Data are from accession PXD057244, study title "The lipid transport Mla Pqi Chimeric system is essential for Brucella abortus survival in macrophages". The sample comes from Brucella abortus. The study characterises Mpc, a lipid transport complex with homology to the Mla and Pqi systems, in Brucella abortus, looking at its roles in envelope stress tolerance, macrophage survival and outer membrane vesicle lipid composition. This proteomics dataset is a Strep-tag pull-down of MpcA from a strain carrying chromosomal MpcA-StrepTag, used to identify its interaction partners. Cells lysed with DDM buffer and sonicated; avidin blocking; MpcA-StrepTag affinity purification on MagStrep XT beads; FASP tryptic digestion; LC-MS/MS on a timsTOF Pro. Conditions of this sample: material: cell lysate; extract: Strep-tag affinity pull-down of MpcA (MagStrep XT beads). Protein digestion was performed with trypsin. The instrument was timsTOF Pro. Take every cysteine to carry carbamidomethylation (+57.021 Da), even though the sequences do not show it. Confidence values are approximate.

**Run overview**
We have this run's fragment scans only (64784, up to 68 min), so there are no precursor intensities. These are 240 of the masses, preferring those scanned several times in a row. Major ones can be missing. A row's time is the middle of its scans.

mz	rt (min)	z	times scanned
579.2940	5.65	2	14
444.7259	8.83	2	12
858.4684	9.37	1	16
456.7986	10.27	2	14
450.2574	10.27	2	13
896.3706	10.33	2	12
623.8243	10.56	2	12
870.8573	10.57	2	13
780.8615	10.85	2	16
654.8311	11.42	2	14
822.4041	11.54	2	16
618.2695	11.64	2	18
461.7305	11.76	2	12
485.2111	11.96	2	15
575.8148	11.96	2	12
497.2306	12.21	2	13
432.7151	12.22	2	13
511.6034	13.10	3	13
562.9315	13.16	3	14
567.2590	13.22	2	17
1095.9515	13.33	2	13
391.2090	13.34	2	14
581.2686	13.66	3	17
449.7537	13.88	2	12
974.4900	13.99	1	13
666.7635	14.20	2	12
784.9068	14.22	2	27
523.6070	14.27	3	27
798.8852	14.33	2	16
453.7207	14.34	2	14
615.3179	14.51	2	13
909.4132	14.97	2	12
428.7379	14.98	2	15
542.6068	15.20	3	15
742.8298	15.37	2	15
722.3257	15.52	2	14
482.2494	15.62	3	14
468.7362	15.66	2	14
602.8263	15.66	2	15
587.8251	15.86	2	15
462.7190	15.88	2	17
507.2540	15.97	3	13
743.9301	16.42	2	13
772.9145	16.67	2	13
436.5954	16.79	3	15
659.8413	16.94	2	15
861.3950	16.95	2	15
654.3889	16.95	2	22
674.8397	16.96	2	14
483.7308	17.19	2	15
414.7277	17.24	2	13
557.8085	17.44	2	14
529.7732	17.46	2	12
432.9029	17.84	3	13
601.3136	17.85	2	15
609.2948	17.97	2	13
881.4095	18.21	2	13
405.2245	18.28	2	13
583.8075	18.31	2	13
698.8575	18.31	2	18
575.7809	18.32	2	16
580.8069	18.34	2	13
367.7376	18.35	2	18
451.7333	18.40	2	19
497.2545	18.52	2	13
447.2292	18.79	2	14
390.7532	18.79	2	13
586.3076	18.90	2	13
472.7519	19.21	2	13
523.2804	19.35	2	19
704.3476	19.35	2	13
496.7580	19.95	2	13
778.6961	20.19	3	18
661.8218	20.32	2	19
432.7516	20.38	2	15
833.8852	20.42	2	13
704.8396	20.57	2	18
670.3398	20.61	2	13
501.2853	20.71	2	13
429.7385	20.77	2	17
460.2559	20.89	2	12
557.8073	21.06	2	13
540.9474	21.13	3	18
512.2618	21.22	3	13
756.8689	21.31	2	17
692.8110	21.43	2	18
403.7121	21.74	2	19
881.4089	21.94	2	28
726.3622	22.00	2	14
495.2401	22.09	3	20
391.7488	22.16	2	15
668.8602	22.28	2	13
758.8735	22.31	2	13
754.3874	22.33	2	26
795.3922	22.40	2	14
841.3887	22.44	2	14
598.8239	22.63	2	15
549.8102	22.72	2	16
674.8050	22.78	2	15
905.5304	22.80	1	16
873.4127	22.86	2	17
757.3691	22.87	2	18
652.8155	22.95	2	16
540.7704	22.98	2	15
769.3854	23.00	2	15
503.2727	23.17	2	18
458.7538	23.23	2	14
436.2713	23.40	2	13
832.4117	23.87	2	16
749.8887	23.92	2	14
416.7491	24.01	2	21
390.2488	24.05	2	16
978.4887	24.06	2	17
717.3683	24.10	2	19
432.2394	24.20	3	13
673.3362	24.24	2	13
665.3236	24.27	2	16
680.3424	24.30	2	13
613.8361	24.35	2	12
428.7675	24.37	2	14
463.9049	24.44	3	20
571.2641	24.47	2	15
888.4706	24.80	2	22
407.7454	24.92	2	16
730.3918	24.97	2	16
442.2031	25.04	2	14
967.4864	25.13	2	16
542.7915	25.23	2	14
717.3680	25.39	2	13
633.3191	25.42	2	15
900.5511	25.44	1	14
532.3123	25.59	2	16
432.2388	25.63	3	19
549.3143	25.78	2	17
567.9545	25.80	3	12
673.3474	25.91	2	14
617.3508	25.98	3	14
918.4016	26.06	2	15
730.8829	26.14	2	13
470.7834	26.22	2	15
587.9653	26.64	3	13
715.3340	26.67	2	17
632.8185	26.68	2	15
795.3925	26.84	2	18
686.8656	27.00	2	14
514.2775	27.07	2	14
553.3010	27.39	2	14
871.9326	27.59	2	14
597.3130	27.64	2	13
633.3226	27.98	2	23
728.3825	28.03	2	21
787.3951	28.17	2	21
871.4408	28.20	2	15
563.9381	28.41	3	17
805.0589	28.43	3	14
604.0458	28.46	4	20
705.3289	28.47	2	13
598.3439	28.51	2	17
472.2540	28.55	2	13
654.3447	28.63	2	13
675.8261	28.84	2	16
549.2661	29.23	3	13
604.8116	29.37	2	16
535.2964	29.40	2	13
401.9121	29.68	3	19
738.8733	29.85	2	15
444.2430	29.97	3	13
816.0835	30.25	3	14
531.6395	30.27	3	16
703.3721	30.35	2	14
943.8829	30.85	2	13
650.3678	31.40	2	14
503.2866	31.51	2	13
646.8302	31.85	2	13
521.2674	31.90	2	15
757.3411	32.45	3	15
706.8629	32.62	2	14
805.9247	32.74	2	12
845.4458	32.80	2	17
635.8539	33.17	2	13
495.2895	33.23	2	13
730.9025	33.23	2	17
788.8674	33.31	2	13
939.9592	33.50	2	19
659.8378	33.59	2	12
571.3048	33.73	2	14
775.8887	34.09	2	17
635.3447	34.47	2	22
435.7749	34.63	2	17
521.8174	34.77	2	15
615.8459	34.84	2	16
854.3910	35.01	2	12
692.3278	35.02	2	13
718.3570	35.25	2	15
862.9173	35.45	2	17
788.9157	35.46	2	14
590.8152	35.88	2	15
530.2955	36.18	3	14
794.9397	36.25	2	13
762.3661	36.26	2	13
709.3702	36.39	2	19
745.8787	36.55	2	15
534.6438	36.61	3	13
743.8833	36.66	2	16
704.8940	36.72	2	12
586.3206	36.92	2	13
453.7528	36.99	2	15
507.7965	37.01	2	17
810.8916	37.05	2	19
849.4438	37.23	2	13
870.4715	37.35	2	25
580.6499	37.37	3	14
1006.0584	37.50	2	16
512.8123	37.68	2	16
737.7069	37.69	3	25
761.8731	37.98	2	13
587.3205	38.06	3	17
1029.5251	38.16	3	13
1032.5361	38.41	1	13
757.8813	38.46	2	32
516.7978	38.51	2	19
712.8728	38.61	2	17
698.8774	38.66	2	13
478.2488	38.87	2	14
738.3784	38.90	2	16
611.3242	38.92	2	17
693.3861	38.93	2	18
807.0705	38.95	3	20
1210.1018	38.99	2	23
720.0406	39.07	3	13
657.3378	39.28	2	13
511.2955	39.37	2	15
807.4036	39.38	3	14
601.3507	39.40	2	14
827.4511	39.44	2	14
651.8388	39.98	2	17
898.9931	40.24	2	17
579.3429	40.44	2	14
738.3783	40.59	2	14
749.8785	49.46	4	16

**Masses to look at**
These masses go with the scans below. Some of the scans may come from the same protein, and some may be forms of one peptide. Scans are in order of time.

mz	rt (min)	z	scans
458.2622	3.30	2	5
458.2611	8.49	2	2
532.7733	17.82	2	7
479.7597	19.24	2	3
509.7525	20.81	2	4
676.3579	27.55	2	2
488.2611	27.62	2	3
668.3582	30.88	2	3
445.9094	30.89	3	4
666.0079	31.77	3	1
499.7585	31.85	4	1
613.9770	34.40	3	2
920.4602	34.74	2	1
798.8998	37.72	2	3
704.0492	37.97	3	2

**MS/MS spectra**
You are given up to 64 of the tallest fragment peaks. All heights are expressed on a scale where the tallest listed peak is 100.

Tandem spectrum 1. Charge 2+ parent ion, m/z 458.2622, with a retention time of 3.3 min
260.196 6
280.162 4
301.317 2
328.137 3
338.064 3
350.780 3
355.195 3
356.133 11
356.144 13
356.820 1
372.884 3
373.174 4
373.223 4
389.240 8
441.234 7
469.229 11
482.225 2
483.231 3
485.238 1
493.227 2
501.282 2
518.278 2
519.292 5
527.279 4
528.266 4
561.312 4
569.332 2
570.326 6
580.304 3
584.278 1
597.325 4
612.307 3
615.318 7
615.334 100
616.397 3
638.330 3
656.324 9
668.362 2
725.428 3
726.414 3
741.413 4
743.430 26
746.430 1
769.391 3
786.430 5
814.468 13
Best match: TAKPEEIK
Confidence: 99%
Source protein: Chaperone protein DnaJ, hypothetical (BruAb1_0441, Q57EU7)
Peak annotations: 260.196 = y2, 389.240 = y3, 518.278 = y4, 615.334 = y5, 743.430 = y6, 814.468 = y7, 527.279 = b5, 656.324 = b6, 597.325 = y5-18, 725.428 = y6-18, 355.195 = int KPE, 356.144 = int PEE, 469.229 = int PEEI

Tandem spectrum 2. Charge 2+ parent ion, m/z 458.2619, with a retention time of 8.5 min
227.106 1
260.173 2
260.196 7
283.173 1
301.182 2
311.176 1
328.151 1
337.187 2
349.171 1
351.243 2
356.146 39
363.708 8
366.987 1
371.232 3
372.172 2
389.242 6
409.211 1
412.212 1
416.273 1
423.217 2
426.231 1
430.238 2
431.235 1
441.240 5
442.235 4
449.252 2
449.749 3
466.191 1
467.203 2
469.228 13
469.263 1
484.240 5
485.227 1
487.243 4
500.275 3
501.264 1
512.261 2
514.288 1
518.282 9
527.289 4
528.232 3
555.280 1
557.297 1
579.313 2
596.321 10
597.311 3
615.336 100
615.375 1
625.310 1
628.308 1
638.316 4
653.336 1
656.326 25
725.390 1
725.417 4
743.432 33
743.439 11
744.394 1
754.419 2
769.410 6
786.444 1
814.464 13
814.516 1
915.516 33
Same precursor as scan 1, but 5 min later. Shared peaks include that scan's b5, b6, y2, y3, y4, y5, y6 and y7.
Best match: TAKPEEIK
Confidence: 99%
Source protein: Chaperone protein DnaJ, hypothetical (BruAb1_0441, Q57EU7)
Peak annotations: 260.196 = y2, 389.242 = y3, 518.282 = y4, 615.336 = y5, 743.432 = y6, 814.464 = y7, 301.182 = b3, 527.289 = b5, 656.326 = b6, 769.410 = b7, 371.232 = y3-18, 500.275 = y4-18, 501.264 = y4-17, 725.417 = y6-18, 363.708 = y6-17^2, 283.173 = b3-18, 638.316 = b6-18, 449.252 = prec-18^2, 449.749 = prec-17^2, 915.516 = prec, 356.146 = int PEE, 469.228 = int PEEI, 484.240 = int KPEE

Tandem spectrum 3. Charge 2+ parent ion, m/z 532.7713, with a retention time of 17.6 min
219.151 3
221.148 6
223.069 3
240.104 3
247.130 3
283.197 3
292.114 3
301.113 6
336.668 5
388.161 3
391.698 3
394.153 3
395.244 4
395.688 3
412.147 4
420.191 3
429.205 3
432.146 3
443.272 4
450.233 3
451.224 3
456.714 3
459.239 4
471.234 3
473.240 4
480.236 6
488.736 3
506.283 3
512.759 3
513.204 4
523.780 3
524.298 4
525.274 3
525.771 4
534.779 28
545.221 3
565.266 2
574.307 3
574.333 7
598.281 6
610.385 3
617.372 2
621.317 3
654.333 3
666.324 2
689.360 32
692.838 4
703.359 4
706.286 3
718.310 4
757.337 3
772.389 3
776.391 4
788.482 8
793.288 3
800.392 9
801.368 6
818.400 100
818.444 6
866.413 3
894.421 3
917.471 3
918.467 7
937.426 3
Best match: FVEDGQTIR
Confidence: 99%
Source protein: Chaperone protein DnaJ, hypothetical (BruAb1_0441, Q57EU7)
Peak annotations: 574.333 = y5, 689.360 = y6, 818.400 = y7, 917.471 = y8, 459.239 = y8^2, 336.668 = y6-17^2, 800.392 = y7-18, 801.368 = y7-17, 450.233 = y8-18^2, 219.151 = a2, 301.113 = int DGQ

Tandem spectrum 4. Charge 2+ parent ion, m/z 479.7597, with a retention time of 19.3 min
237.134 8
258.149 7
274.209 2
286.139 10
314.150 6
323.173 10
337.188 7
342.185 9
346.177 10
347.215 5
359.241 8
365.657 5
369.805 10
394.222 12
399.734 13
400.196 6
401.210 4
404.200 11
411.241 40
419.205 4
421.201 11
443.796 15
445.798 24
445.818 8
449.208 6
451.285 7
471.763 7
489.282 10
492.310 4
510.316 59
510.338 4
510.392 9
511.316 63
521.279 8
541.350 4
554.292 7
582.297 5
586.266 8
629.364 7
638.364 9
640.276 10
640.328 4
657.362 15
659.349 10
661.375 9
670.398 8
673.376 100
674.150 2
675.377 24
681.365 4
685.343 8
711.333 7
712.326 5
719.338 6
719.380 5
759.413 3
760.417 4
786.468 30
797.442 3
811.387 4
Best match: GDLYVHVR
Confidence: 99%
Source protein: Chaperone protein DnaJ, hypothetical (BruAb1_0441, Q57EU7)
Peak annotations: 411.241 = y3, 510.316 = y4, 673.376 = y5, 337.188 = y5^2, 786.468 = y6, 286.139 = b3, 449.208 = b4, 685.343 = b6, 394.222 = y3-17, 258.149 = a3, 400.196 = int YVH

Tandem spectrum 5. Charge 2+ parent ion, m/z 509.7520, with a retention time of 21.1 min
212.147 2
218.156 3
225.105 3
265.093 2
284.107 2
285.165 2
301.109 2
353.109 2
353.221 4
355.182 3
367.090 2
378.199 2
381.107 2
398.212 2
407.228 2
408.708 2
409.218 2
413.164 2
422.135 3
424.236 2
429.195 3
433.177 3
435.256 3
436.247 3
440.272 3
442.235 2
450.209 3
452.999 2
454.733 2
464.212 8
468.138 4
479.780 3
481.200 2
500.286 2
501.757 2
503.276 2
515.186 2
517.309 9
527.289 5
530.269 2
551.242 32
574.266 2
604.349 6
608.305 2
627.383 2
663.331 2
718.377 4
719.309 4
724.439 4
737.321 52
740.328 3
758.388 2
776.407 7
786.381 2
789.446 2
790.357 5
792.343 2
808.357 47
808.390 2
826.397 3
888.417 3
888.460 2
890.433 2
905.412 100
Best match: IPAWSSSDR
Confidence: 99%
Source protein: Chaperone protein DnaJ, hypothetical (BruAb1_0441, Q57EU7)
Peak annotations: 464.212 = y4, 551.242 = y5, 737.321 = y6, 808.357 = y7, 905.412 = y8, 719.309 = y6-18

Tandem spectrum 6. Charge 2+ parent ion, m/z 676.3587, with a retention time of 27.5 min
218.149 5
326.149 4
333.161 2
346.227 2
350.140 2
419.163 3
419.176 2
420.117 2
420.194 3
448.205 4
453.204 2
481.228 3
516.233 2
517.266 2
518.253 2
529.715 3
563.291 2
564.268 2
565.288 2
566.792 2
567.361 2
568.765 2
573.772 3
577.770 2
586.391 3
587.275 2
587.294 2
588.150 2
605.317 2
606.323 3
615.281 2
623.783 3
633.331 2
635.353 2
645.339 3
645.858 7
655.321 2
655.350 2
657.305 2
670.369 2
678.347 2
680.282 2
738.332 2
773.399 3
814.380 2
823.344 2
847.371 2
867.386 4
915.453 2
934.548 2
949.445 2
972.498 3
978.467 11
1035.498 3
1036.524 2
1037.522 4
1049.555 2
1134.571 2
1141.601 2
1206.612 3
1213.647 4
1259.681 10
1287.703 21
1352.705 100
Best match: M[+15.9949]RDPYSVLGVAK
Confidence: 90%
Source protein: Chaperone protein DnaJ, hypothetical (BruAb1_0441, Q57EU7)
Peak annotations: 218.149 = y2, 586.391 = y6, 419.176 = b3, 516.233 = b4, 978.467 = b8, 1035.498 = b9, 518.253 = b9^2, 1134.571 = b10, 847.371 = b7-18, 481.228 = b8-17^2, 1141.601 = b11-64

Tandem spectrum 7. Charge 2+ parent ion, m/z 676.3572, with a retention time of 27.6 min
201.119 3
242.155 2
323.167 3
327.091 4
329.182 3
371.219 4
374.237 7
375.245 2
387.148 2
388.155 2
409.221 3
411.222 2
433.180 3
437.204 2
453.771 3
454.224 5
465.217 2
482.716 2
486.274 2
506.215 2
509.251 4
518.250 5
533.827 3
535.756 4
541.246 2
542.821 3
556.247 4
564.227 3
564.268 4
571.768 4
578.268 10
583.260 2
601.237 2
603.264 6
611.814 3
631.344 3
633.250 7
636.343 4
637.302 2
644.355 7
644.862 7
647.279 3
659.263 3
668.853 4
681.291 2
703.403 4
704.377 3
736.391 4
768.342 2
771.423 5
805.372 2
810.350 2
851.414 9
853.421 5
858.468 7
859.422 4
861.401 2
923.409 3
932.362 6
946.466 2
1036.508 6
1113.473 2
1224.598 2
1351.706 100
Best match: M[+15.9949]RDPYSVLGVAK
Confidence: 60%
Source protein: Chaperone protein DnaJ, hypothetical (BruAb1_0441, Q57EU7), if the peptide is right
Peak annotations: 374.237 = y4, 518.250 = b9^2, 201.119 = y2-17, 509.251 = b9-18^2, 644.355 = prec-64^2, 1351.706 = prec, 644.862 = prec-64^2 iso1

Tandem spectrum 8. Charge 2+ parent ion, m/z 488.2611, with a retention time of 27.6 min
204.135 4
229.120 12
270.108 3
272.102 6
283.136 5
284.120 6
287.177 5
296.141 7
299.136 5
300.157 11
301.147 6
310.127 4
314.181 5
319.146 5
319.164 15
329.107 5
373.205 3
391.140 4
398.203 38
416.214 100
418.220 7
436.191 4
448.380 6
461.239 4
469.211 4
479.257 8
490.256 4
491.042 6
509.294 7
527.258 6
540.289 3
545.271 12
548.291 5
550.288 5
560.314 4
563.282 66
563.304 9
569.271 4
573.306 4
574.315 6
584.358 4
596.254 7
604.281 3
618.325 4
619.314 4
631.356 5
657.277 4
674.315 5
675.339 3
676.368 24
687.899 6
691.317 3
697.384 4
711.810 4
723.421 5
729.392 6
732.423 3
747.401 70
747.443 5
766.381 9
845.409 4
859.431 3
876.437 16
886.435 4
Best match: VEAIFPN[+0.9840]GK
Confidence: 98%
Source protein: Chaperone protein DnaJ, hypothetical (BruAb1_0441, Q57EU7)
Peak annotations: 204.135 = y2, 319.164 = y3, 416.214 = y4, 563.282 = y5, 676.368 = y6, 747.401 = y7, 876.437 = y8, 229.120 = b2, 300.157 = b3, 560.314 = b5, 398.203 = y4-18, 859.431 = y8-17, 479.257 = prec-18^2, 270.108 = int PN[+0.9840]G, 461.239 = int EAIF

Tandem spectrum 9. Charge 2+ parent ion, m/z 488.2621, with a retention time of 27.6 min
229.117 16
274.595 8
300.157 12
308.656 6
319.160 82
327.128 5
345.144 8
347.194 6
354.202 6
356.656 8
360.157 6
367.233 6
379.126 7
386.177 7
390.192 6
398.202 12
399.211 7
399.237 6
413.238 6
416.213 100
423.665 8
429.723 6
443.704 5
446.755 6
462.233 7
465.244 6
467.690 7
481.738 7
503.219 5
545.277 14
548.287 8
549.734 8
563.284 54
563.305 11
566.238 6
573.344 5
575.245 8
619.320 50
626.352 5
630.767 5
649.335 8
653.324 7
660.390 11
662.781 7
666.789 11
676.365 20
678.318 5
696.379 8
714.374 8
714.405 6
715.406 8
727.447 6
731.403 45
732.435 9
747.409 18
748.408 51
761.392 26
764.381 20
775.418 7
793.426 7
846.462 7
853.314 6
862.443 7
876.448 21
Same precursor as scan 8 and at about the same time. Recurring here: that scan's b2, b3, y3, y4, y5, y6, y7 and y8.
Best match: VEAIFPN[+0.9840]GK
Confidence: 95%
Source protein: Chaperone protein DnaJ, hypothetical (BruAb1_0441, Q57EU7)
Peak annotations: 319.160 = y3, 416.213 = y4, 563.284 = y5, 676.365 = y6, 747.409 = y7, 876.448 = y8, 229.117 = b2, 300.157 = b3, 413.238 = b4, 398.202 = y4-18, 429.723 = y8-18^2, 360.157 = int FPN[+0.9840]

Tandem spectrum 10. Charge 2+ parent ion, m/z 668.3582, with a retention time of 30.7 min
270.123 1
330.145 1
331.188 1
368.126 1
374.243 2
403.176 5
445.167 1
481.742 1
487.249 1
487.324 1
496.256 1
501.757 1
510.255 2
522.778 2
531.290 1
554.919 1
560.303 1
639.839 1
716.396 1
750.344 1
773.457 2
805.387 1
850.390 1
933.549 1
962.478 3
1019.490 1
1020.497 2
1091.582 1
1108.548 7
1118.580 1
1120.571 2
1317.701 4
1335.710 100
Relative to scan 6, this peptide measures about 16.00 Da lighter. Moved by the same mass, divided by the ion's charge: scan 6's b3 to 403.176, b8 to 962.478, b9 to 1019.490, b9^2 to 510.255, b10 to 1118.580.
Best match: MRDPYSVLGVAK
Confidence: 90%
Source protein: Chaperone protein DnaJ, hypothetical (BruAb1_0441, Q57EU7)
Peak annotations: 374.243 = y4, 487.324 = y5, 933.549 = y9, 403.176 = b3, 962.478 = b8, 481.742 = b8^2, 1019.490 = b9, 510.255 = b9^2, 1118.580 = b10, 1335.710 = prec, 1020.497 = b9 iso1

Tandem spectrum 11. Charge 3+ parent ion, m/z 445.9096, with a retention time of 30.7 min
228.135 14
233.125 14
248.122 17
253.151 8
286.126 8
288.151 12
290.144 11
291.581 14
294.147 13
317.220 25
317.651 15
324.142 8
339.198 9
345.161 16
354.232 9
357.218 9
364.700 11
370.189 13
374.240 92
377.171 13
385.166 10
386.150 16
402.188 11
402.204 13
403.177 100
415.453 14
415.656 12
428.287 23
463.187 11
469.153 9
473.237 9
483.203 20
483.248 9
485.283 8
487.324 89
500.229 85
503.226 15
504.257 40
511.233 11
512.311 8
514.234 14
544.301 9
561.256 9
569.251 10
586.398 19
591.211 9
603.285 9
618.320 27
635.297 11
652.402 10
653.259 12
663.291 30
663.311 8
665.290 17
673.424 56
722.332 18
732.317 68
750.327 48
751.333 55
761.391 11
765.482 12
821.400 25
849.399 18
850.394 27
The same neutral mass as scan 10, at another charge and at about the same time. Recurring here: scan 10's b3, y4 and y5.
Best match: MRDPYSVLGVAK
Confidence: 99%
Source protein: Chaperone protein DnaJ, hypothetical (BruAb1_0441, Q57EU7)
Peak annotations: 317.220 = y3, 374.240 = y4, 487.324 = y5, 586.398 = y6, 673.424 = y7, 288.151 = b2, 403.177 = b3, 500.229 = b4, 663.291 = b5, 750.327 = b6, 849.399 = b7, 357.218 = y4-17, 385.166 = b3-18, 386.150 = b3-17, 483.203 = b4-17, 732.317 = b6-18, 473.237 = b8-17^2, 635.297 = a5, 722.332 = a6, 821.400 = a7, 228.135 = int GVA, 463.187 = int DPYS

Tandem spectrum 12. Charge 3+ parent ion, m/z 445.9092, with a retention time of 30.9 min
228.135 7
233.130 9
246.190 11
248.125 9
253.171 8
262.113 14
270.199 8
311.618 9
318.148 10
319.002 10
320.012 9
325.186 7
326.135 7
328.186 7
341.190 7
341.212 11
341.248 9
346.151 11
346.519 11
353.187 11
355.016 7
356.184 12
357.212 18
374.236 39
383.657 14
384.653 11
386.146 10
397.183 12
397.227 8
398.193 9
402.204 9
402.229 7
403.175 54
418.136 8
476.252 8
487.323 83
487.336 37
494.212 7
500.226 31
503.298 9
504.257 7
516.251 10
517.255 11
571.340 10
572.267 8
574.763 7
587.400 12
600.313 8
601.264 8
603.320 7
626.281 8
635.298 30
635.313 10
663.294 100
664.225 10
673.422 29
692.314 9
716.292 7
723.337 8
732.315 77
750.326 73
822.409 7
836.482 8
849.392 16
Same precursor as scan 11 and at about the same time. The peaks in common include that scan's b3, b4, b5, b6, b7, y4, y5 and y7.
Best match: MRDPYSVLGVAK
Confidence: 99%
Source protein: Chaperone protein DnaJ, hypothetical (BruAb1_0441, Q57EU7)
Peak annotations: 374.236 = y4, 487.323 = y5, 673.422 = y7, 836.482 = y8, 402.229 = y11^3, 403.175 = b3, 500.226 = b4, 663.294 = b5, 750.326 = b6, 849.392 = b7, 357.212 = y4-17, 386.146 = b3-17, 732.315 = b6-18, 635.298 = a5, 228.135 = int GVA

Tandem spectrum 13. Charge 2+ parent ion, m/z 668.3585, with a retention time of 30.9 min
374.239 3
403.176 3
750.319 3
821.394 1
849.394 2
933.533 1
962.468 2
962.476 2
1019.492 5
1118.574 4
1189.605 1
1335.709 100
Same precursor as scan 10 and at about the same time. Shared peaks include scan 10's b3, b8, b9, b10, y4 and y9.
Best match: MRDPYSVLGVAK
Confidence: 99%
Source protein: Chaperone protein DnaJ, hypothetical (BruAb1_0441, Q57EU7)
Peak annotations: 374.239 = y4, 933.533 = y9, 403.176 = b3, 750.319 = b6, 849.394 = b7, 962.476 = b8, 1019.492 = b9, 1118.574 = b10, 1189.605 = b11, 821.394 = a7, 1335.709 = prec

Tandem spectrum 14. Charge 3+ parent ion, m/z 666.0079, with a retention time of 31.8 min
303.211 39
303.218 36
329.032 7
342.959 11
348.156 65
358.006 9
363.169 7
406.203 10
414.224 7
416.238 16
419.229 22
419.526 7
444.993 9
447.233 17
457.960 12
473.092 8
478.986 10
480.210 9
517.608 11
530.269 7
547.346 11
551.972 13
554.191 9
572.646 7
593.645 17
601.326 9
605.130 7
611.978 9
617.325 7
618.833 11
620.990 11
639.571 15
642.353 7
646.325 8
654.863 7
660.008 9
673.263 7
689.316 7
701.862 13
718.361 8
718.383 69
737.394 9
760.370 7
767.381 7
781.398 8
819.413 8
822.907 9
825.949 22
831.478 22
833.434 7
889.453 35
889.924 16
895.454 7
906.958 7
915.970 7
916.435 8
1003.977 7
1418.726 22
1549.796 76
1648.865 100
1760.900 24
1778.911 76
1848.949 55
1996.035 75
Best match: FAEVNQAYEIIGDKDKR
Confidence: 99%
Source protein: Chaperone protein DnaJ, hypothetical (BruAb1_0441, Q57EU7)
Peak annotations: 303.211 = y2, 718.383 = y6, 831.478 = y7, 416.238 = y7^2, 618.833 = y10^2, 1549.796 = y13, 1648.865 = y14, 889.453 = y15^2, 1848.949 = y16, 348.156 = b3, 689.316 = b6, 760.370 = b7, 1418.726 = y12-17, 1760.900 = y15-17, 915.970 = y16-18^2, 660.008 = prec-18^3, 363.169 = int QAY

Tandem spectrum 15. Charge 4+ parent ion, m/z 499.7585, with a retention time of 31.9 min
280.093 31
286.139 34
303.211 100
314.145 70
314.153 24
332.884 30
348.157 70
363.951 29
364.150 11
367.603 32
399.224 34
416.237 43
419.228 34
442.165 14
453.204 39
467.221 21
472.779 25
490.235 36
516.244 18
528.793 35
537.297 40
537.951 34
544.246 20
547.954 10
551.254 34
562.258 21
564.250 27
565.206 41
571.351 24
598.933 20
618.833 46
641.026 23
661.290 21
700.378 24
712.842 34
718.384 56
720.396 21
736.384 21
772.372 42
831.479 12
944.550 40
The same neutral mass as scan 14, in a different charge state and at about the same time. Recurring here: scan 14's b3, y2, y6, y7^2 and y10^2.
Best match: FAEVNQAYEIIGDKDKR
Confidence: 90%
Source protein: Chaperone protein DnaJ, hypothetical (BruAb1_0441, Q57EU7)
Peak annotations: 303.211 = y2, 718.384 = y6, 416.237 = y7^2, 944.550 = y8, 472.779 = y8^2, 537.297 = y9^2, 618.833 = y10^2, 348.157 = b3, 700.378 = y6-18, 528.793 = y9-17^2, 544.246 = b5-17, 286.139 = int IGD, 314.145 = int NQA, 364.150 = int AYE, 399.224 = int IIGD

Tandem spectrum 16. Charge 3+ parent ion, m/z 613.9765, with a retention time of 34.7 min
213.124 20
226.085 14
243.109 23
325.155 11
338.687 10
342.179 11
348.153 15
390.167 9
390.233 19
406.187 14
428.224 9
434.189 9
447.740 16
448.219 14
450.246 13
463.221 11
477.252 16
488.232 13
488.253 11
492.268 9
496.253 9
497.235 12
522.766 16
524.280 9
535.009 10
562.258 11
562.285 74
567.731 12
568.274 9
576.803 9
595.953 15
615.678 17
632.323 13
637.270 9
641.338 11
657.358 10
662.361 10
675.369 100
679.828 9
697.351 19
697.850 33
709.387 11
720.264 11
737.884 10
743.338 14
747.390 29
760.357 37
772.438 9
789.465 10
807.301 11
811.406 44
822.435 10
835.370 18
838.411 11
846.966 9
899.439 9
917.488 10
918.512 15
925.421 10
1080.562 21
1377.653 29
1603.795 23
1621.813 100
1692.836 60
Against scan 14, the neutral mass is about 156.09 Da lighter. The peaks in common include that scan's b3 and b7. Moved by the same mass, divided by the ion's charge: scan 14's y6 to 562.285 (y5 here), y7 to 675.369 (y6 here), y15^2 to 811.406 (y14^2 here), y16 to 1692.836 (y15 here).
Best match: FAEVNQAYEIIGDKDK
Confidence: 99%
Source protein: Chaperone protein DnaJ, hypothetical (BruAb1_0441, Q57EU7)
Peak annotations: 390.233 = y3, 562.285 = y5, 675.369 = y6, 917.488 = y8, 1080.562 = y9, 697.351 = y12^2, 1621.813 = y14, 811.406 = y14^2, 1692.836 = y15, 348.153 = b3, 760.357 = b7, 488.232 = y4-17, 657.358 = y6-18, 450.246 = y8-18^2, 737.884 = y13-18^2, 1603.795 = y14-18, 743.338 = b7-17, 838.411 = b15-18^2, 243.109 = int NQ, 342.179 = int VNQ

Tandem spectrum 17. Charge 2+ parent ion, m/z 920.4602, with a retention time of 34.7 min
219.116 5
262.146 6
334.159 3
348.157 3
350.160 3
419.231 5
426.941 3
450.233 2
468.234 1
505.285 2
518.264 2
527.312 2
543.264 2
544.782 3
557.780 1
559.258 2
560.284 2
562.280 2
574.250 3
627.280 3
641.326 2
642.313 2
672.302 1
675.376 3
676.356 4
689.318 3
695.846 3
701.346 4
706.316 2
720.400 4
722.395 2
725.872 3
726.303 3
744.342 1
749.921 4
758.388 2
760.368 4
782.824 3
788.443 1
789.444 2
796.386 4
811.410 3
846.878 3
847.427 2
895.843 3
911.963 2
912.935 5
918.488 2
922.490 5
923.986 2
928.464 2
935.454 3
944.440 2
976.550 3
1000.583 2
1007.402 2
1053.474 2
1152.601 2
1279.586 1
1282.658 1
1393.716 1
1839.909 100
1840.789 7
Same neutral mass as scan 16, in a different charge state and at about the same time. Recurring here: scan 16's b3, b7, y5, y6 and y14^2.
Best match: FAEVNQAYEIIGDKDK
Confidence: 90%
Source protein: Chaperone protein DnaJ, hypothetical (BruAb1_0441, Q57EU7)
Peak annotations: 562.280 = y5, 675.376 = y6, 788.443 = y7, 1393.716 = y12, 811.410 = y14^2, 219.116 = b2, 348.157 = b3, 689.318 = b6, 760.368 = b7, 543.264 = b5-18, 672.302 = b6-17, 911.963 = prec-17^2

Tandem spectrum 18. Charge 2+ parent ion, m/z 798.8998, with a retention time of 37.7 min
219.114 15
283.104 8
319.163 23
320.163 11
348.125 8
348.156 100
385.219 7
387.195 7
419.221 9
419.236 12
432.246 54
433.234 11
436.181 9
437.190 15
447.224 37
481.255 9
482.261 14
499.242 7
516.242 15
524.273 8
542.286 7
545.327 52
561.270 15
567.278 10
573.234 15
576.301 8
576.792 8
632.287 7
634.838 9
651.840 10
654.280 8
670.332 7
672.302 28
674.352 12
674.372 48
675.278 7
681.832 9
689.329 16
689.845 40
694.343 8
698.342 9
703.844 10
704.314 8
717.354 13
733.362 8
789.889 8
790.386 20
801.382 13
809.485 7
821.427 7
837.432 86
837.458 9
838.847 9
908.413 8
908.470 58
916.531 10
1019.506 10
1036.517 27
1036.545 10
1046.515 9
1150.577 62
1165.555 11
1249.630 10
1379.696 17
Relative to scan 17, this peptide measures about 243.12 Da lighter. Recurring here: scan 17's b2, b3 and b6. Shifted by that mass, divided by the ion's charge: that scan's y5 to 319.163 (y3 here), y6 to 432.246 (y4 here), y7 to 545.327 (y5 here), y12 to 1150.577 (y10 here), y14^2 to 689.845 (y12^2 here).
Best match: FAEVNQAYEIIGDK
Confidence: 99%
Source protein: Chaperone protein DnaJ, hypothetical (BruAb1_0441, Q57EU7)
Peak annotations: 319.163 = y3, 432.246 = y4, 545.327 = y5, 674.372 = y6, 837.432 = y7, 419.221 = y7^2, 908.470 = y8, 1036.545 = y9, 1150.577 = y10, 1249.630 = y11, 689.845 = y12^2, 219.114 = b2, 348.156 = b3, 447.224 = b4, 561.270 = b5, 689.329 = b6, 1165.555 = b10, 1019.506 = y9-17, 567.278 = y10-17^2, 672.302 = b6-17, 320.163 = a3, 789.889 = prec-18^2, 790.386 = prec-17^2

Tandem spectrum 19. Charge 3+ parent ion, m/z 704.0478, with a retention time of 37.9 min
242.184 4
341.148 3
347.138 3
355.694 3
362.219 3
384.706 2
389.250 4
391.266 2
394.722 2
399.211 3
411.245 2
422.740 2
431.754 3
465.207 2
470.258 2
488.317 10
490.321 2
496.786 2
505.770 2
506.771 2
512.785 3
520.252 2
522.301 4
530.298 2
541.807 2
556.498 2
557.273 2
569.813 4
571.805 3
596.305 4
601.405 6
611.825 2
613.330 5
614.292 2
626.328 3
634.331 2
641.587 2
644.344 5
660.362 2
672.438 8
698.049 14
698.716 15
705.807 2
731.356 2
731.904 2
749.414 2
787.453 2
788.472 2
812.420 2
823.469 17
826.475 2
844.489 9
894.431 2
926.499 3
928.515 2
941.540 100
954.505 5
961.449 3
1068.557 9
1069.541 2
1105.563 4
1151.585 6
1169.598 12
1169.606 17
Best match: LKGQGEPLMGGTPGDALVTIR
Confidence: 99%
Source protein: Chaperone protein DnaJ, hypothetical (BruAb1_0441, Q57EU7)
Peak annotations: 389.250 = y3, 488.317 = y4, 601.405 = y5, 672.438 = y6, 787.453 = y7, 844.489 = y8, 422.740 = y8^2, 941.540 = y9, 644.344 = y13^2, 749.414 = y15^2, 242.184 = b2, 613.330 = b6, 355.694 = b7^2, 823.469 = b8, 954.505 = b9, 1068.557 = b11, 1169.598 = b12, 826.475 = y8-18, 512.785 = y10-18^2, 569.813 = y12-18^2, 596.305 = b6-17, 1151.585 = b12-18, 698.049 = prec-18^3, 341.148 = int PGDA, 347.138 = int MGGT, 557.273 = int PLMGGT

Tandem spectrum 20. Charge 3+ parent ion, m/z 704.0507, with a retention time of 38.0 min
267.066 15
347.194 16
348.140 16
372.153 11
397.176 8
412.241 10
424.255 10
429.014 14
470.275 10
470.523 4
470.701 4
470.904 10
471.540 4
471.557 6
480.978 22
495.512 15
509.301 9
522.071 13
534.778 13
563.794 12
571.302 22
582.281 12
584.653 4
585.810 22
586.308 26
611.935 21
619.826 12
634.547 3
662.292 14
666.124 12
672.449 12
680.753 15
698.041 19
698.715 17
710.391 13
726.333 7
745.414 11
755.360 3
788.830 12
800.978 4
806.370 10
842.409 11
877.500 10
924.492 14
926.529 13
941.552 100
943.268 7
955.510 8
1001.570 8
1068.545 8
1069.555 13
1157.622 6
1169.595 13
The same precursor as scan 19 and at about the same time. Shared peaks include that scan's b11, b12, y6 and y9.
Best match: LKGQGEPLMGGTPGDALVTIR
Confidence: 90%
Source protein: Chaperone protein DnaJ, hypothetical (BruAb1_0441, Q57EU7)
Peak annotations: 672.449 = y6, 941.552 = y9, 710.391 = b7, 412.241 = b8^2, 1068.545 = b11, 534.778 = b11^2, 1169.595 = b12, 755.360 = b16^2, 698.041 = prec-18^3, 372.153 = int GQGE

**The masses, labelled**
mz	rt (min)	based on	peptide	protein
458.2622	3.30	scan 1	TAKPEEIK	Chaperone protein DnaJ, hypothetical (Q57EU7)
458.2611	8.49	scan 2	TAKPEEIK	Chaperone protein DnaJ, hypothetical (Q57EU7)
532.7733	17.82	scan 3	FVEDGQTIR	Chaperone protein DnaJ, hypothetical (Q57EU7)
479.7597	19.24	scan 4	GDLYVHVR	Chaperone protein DnaJ, hypothetical (Q57EU7)
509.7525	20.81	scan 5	IPAWSSSDR	Chaperone protein DnaJ, hypothetical (Q57EU7)
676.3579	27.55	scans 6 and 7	M[+15.9949]RDPYSVLGVAK	Chaperone protein DnaJ, hypothetical (Q57EU7)
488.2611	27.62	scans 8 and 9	VEAIFPN[+0.9840]GK	Chaperone protein DnaJ, hypothetical (Q57EU7)
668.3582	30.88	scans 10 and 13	MRDPYSVLGVAK	Chaperone protein DnaJ, hypothetical (Q57EU7)
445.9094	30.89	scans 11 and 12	MRDPYSVLGVAK	Chaperone protein DnaJ, hypothetical (Q57EU7)
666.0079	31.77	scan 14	FAEVNQAYEIIGDKDKR	Chaperone protein DnaJ, hypothetical (Q57EU7)
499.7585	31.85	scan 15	FAEVNQAYEIIGDKDKR	Chaperone protein DnaJ, hypothetical (Q57EU7)
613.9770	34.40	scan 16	FAEVNQAYEIIGDKDK	Chaperone protein DnaJ, hypothetical (Q57EU7)
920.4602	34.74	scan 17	FAEVNQAYEIIGDKDK	Chaperone protein DnaJ, hypothetical (Q57EU7)
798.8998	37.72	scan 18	FAEVNQAYEIIGDK	Chaperone protein DnaJ, hypothetical (Q57EU7)
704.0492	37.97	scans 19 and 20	LKGQGEPLMGGTPGDALVTIR	Chaperone protein DnaJ, hypothetical (Q57EU7)

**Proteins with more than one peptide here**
- Scans 1, 2, 3, 4, 5, 6, 8, 9, 10, 11, 12, 13, 14, 15, 16, 17, 18, 19 and 20: 10 peptides of Chaperone protein DnaJ, hypothetical (BruAb1_0441, Q57EU7). These scans cover residues 1-20, 45-61, 170-178, 187-216, 260-268 and 285-292 of its 313 residues. Scan 7 may belong here too.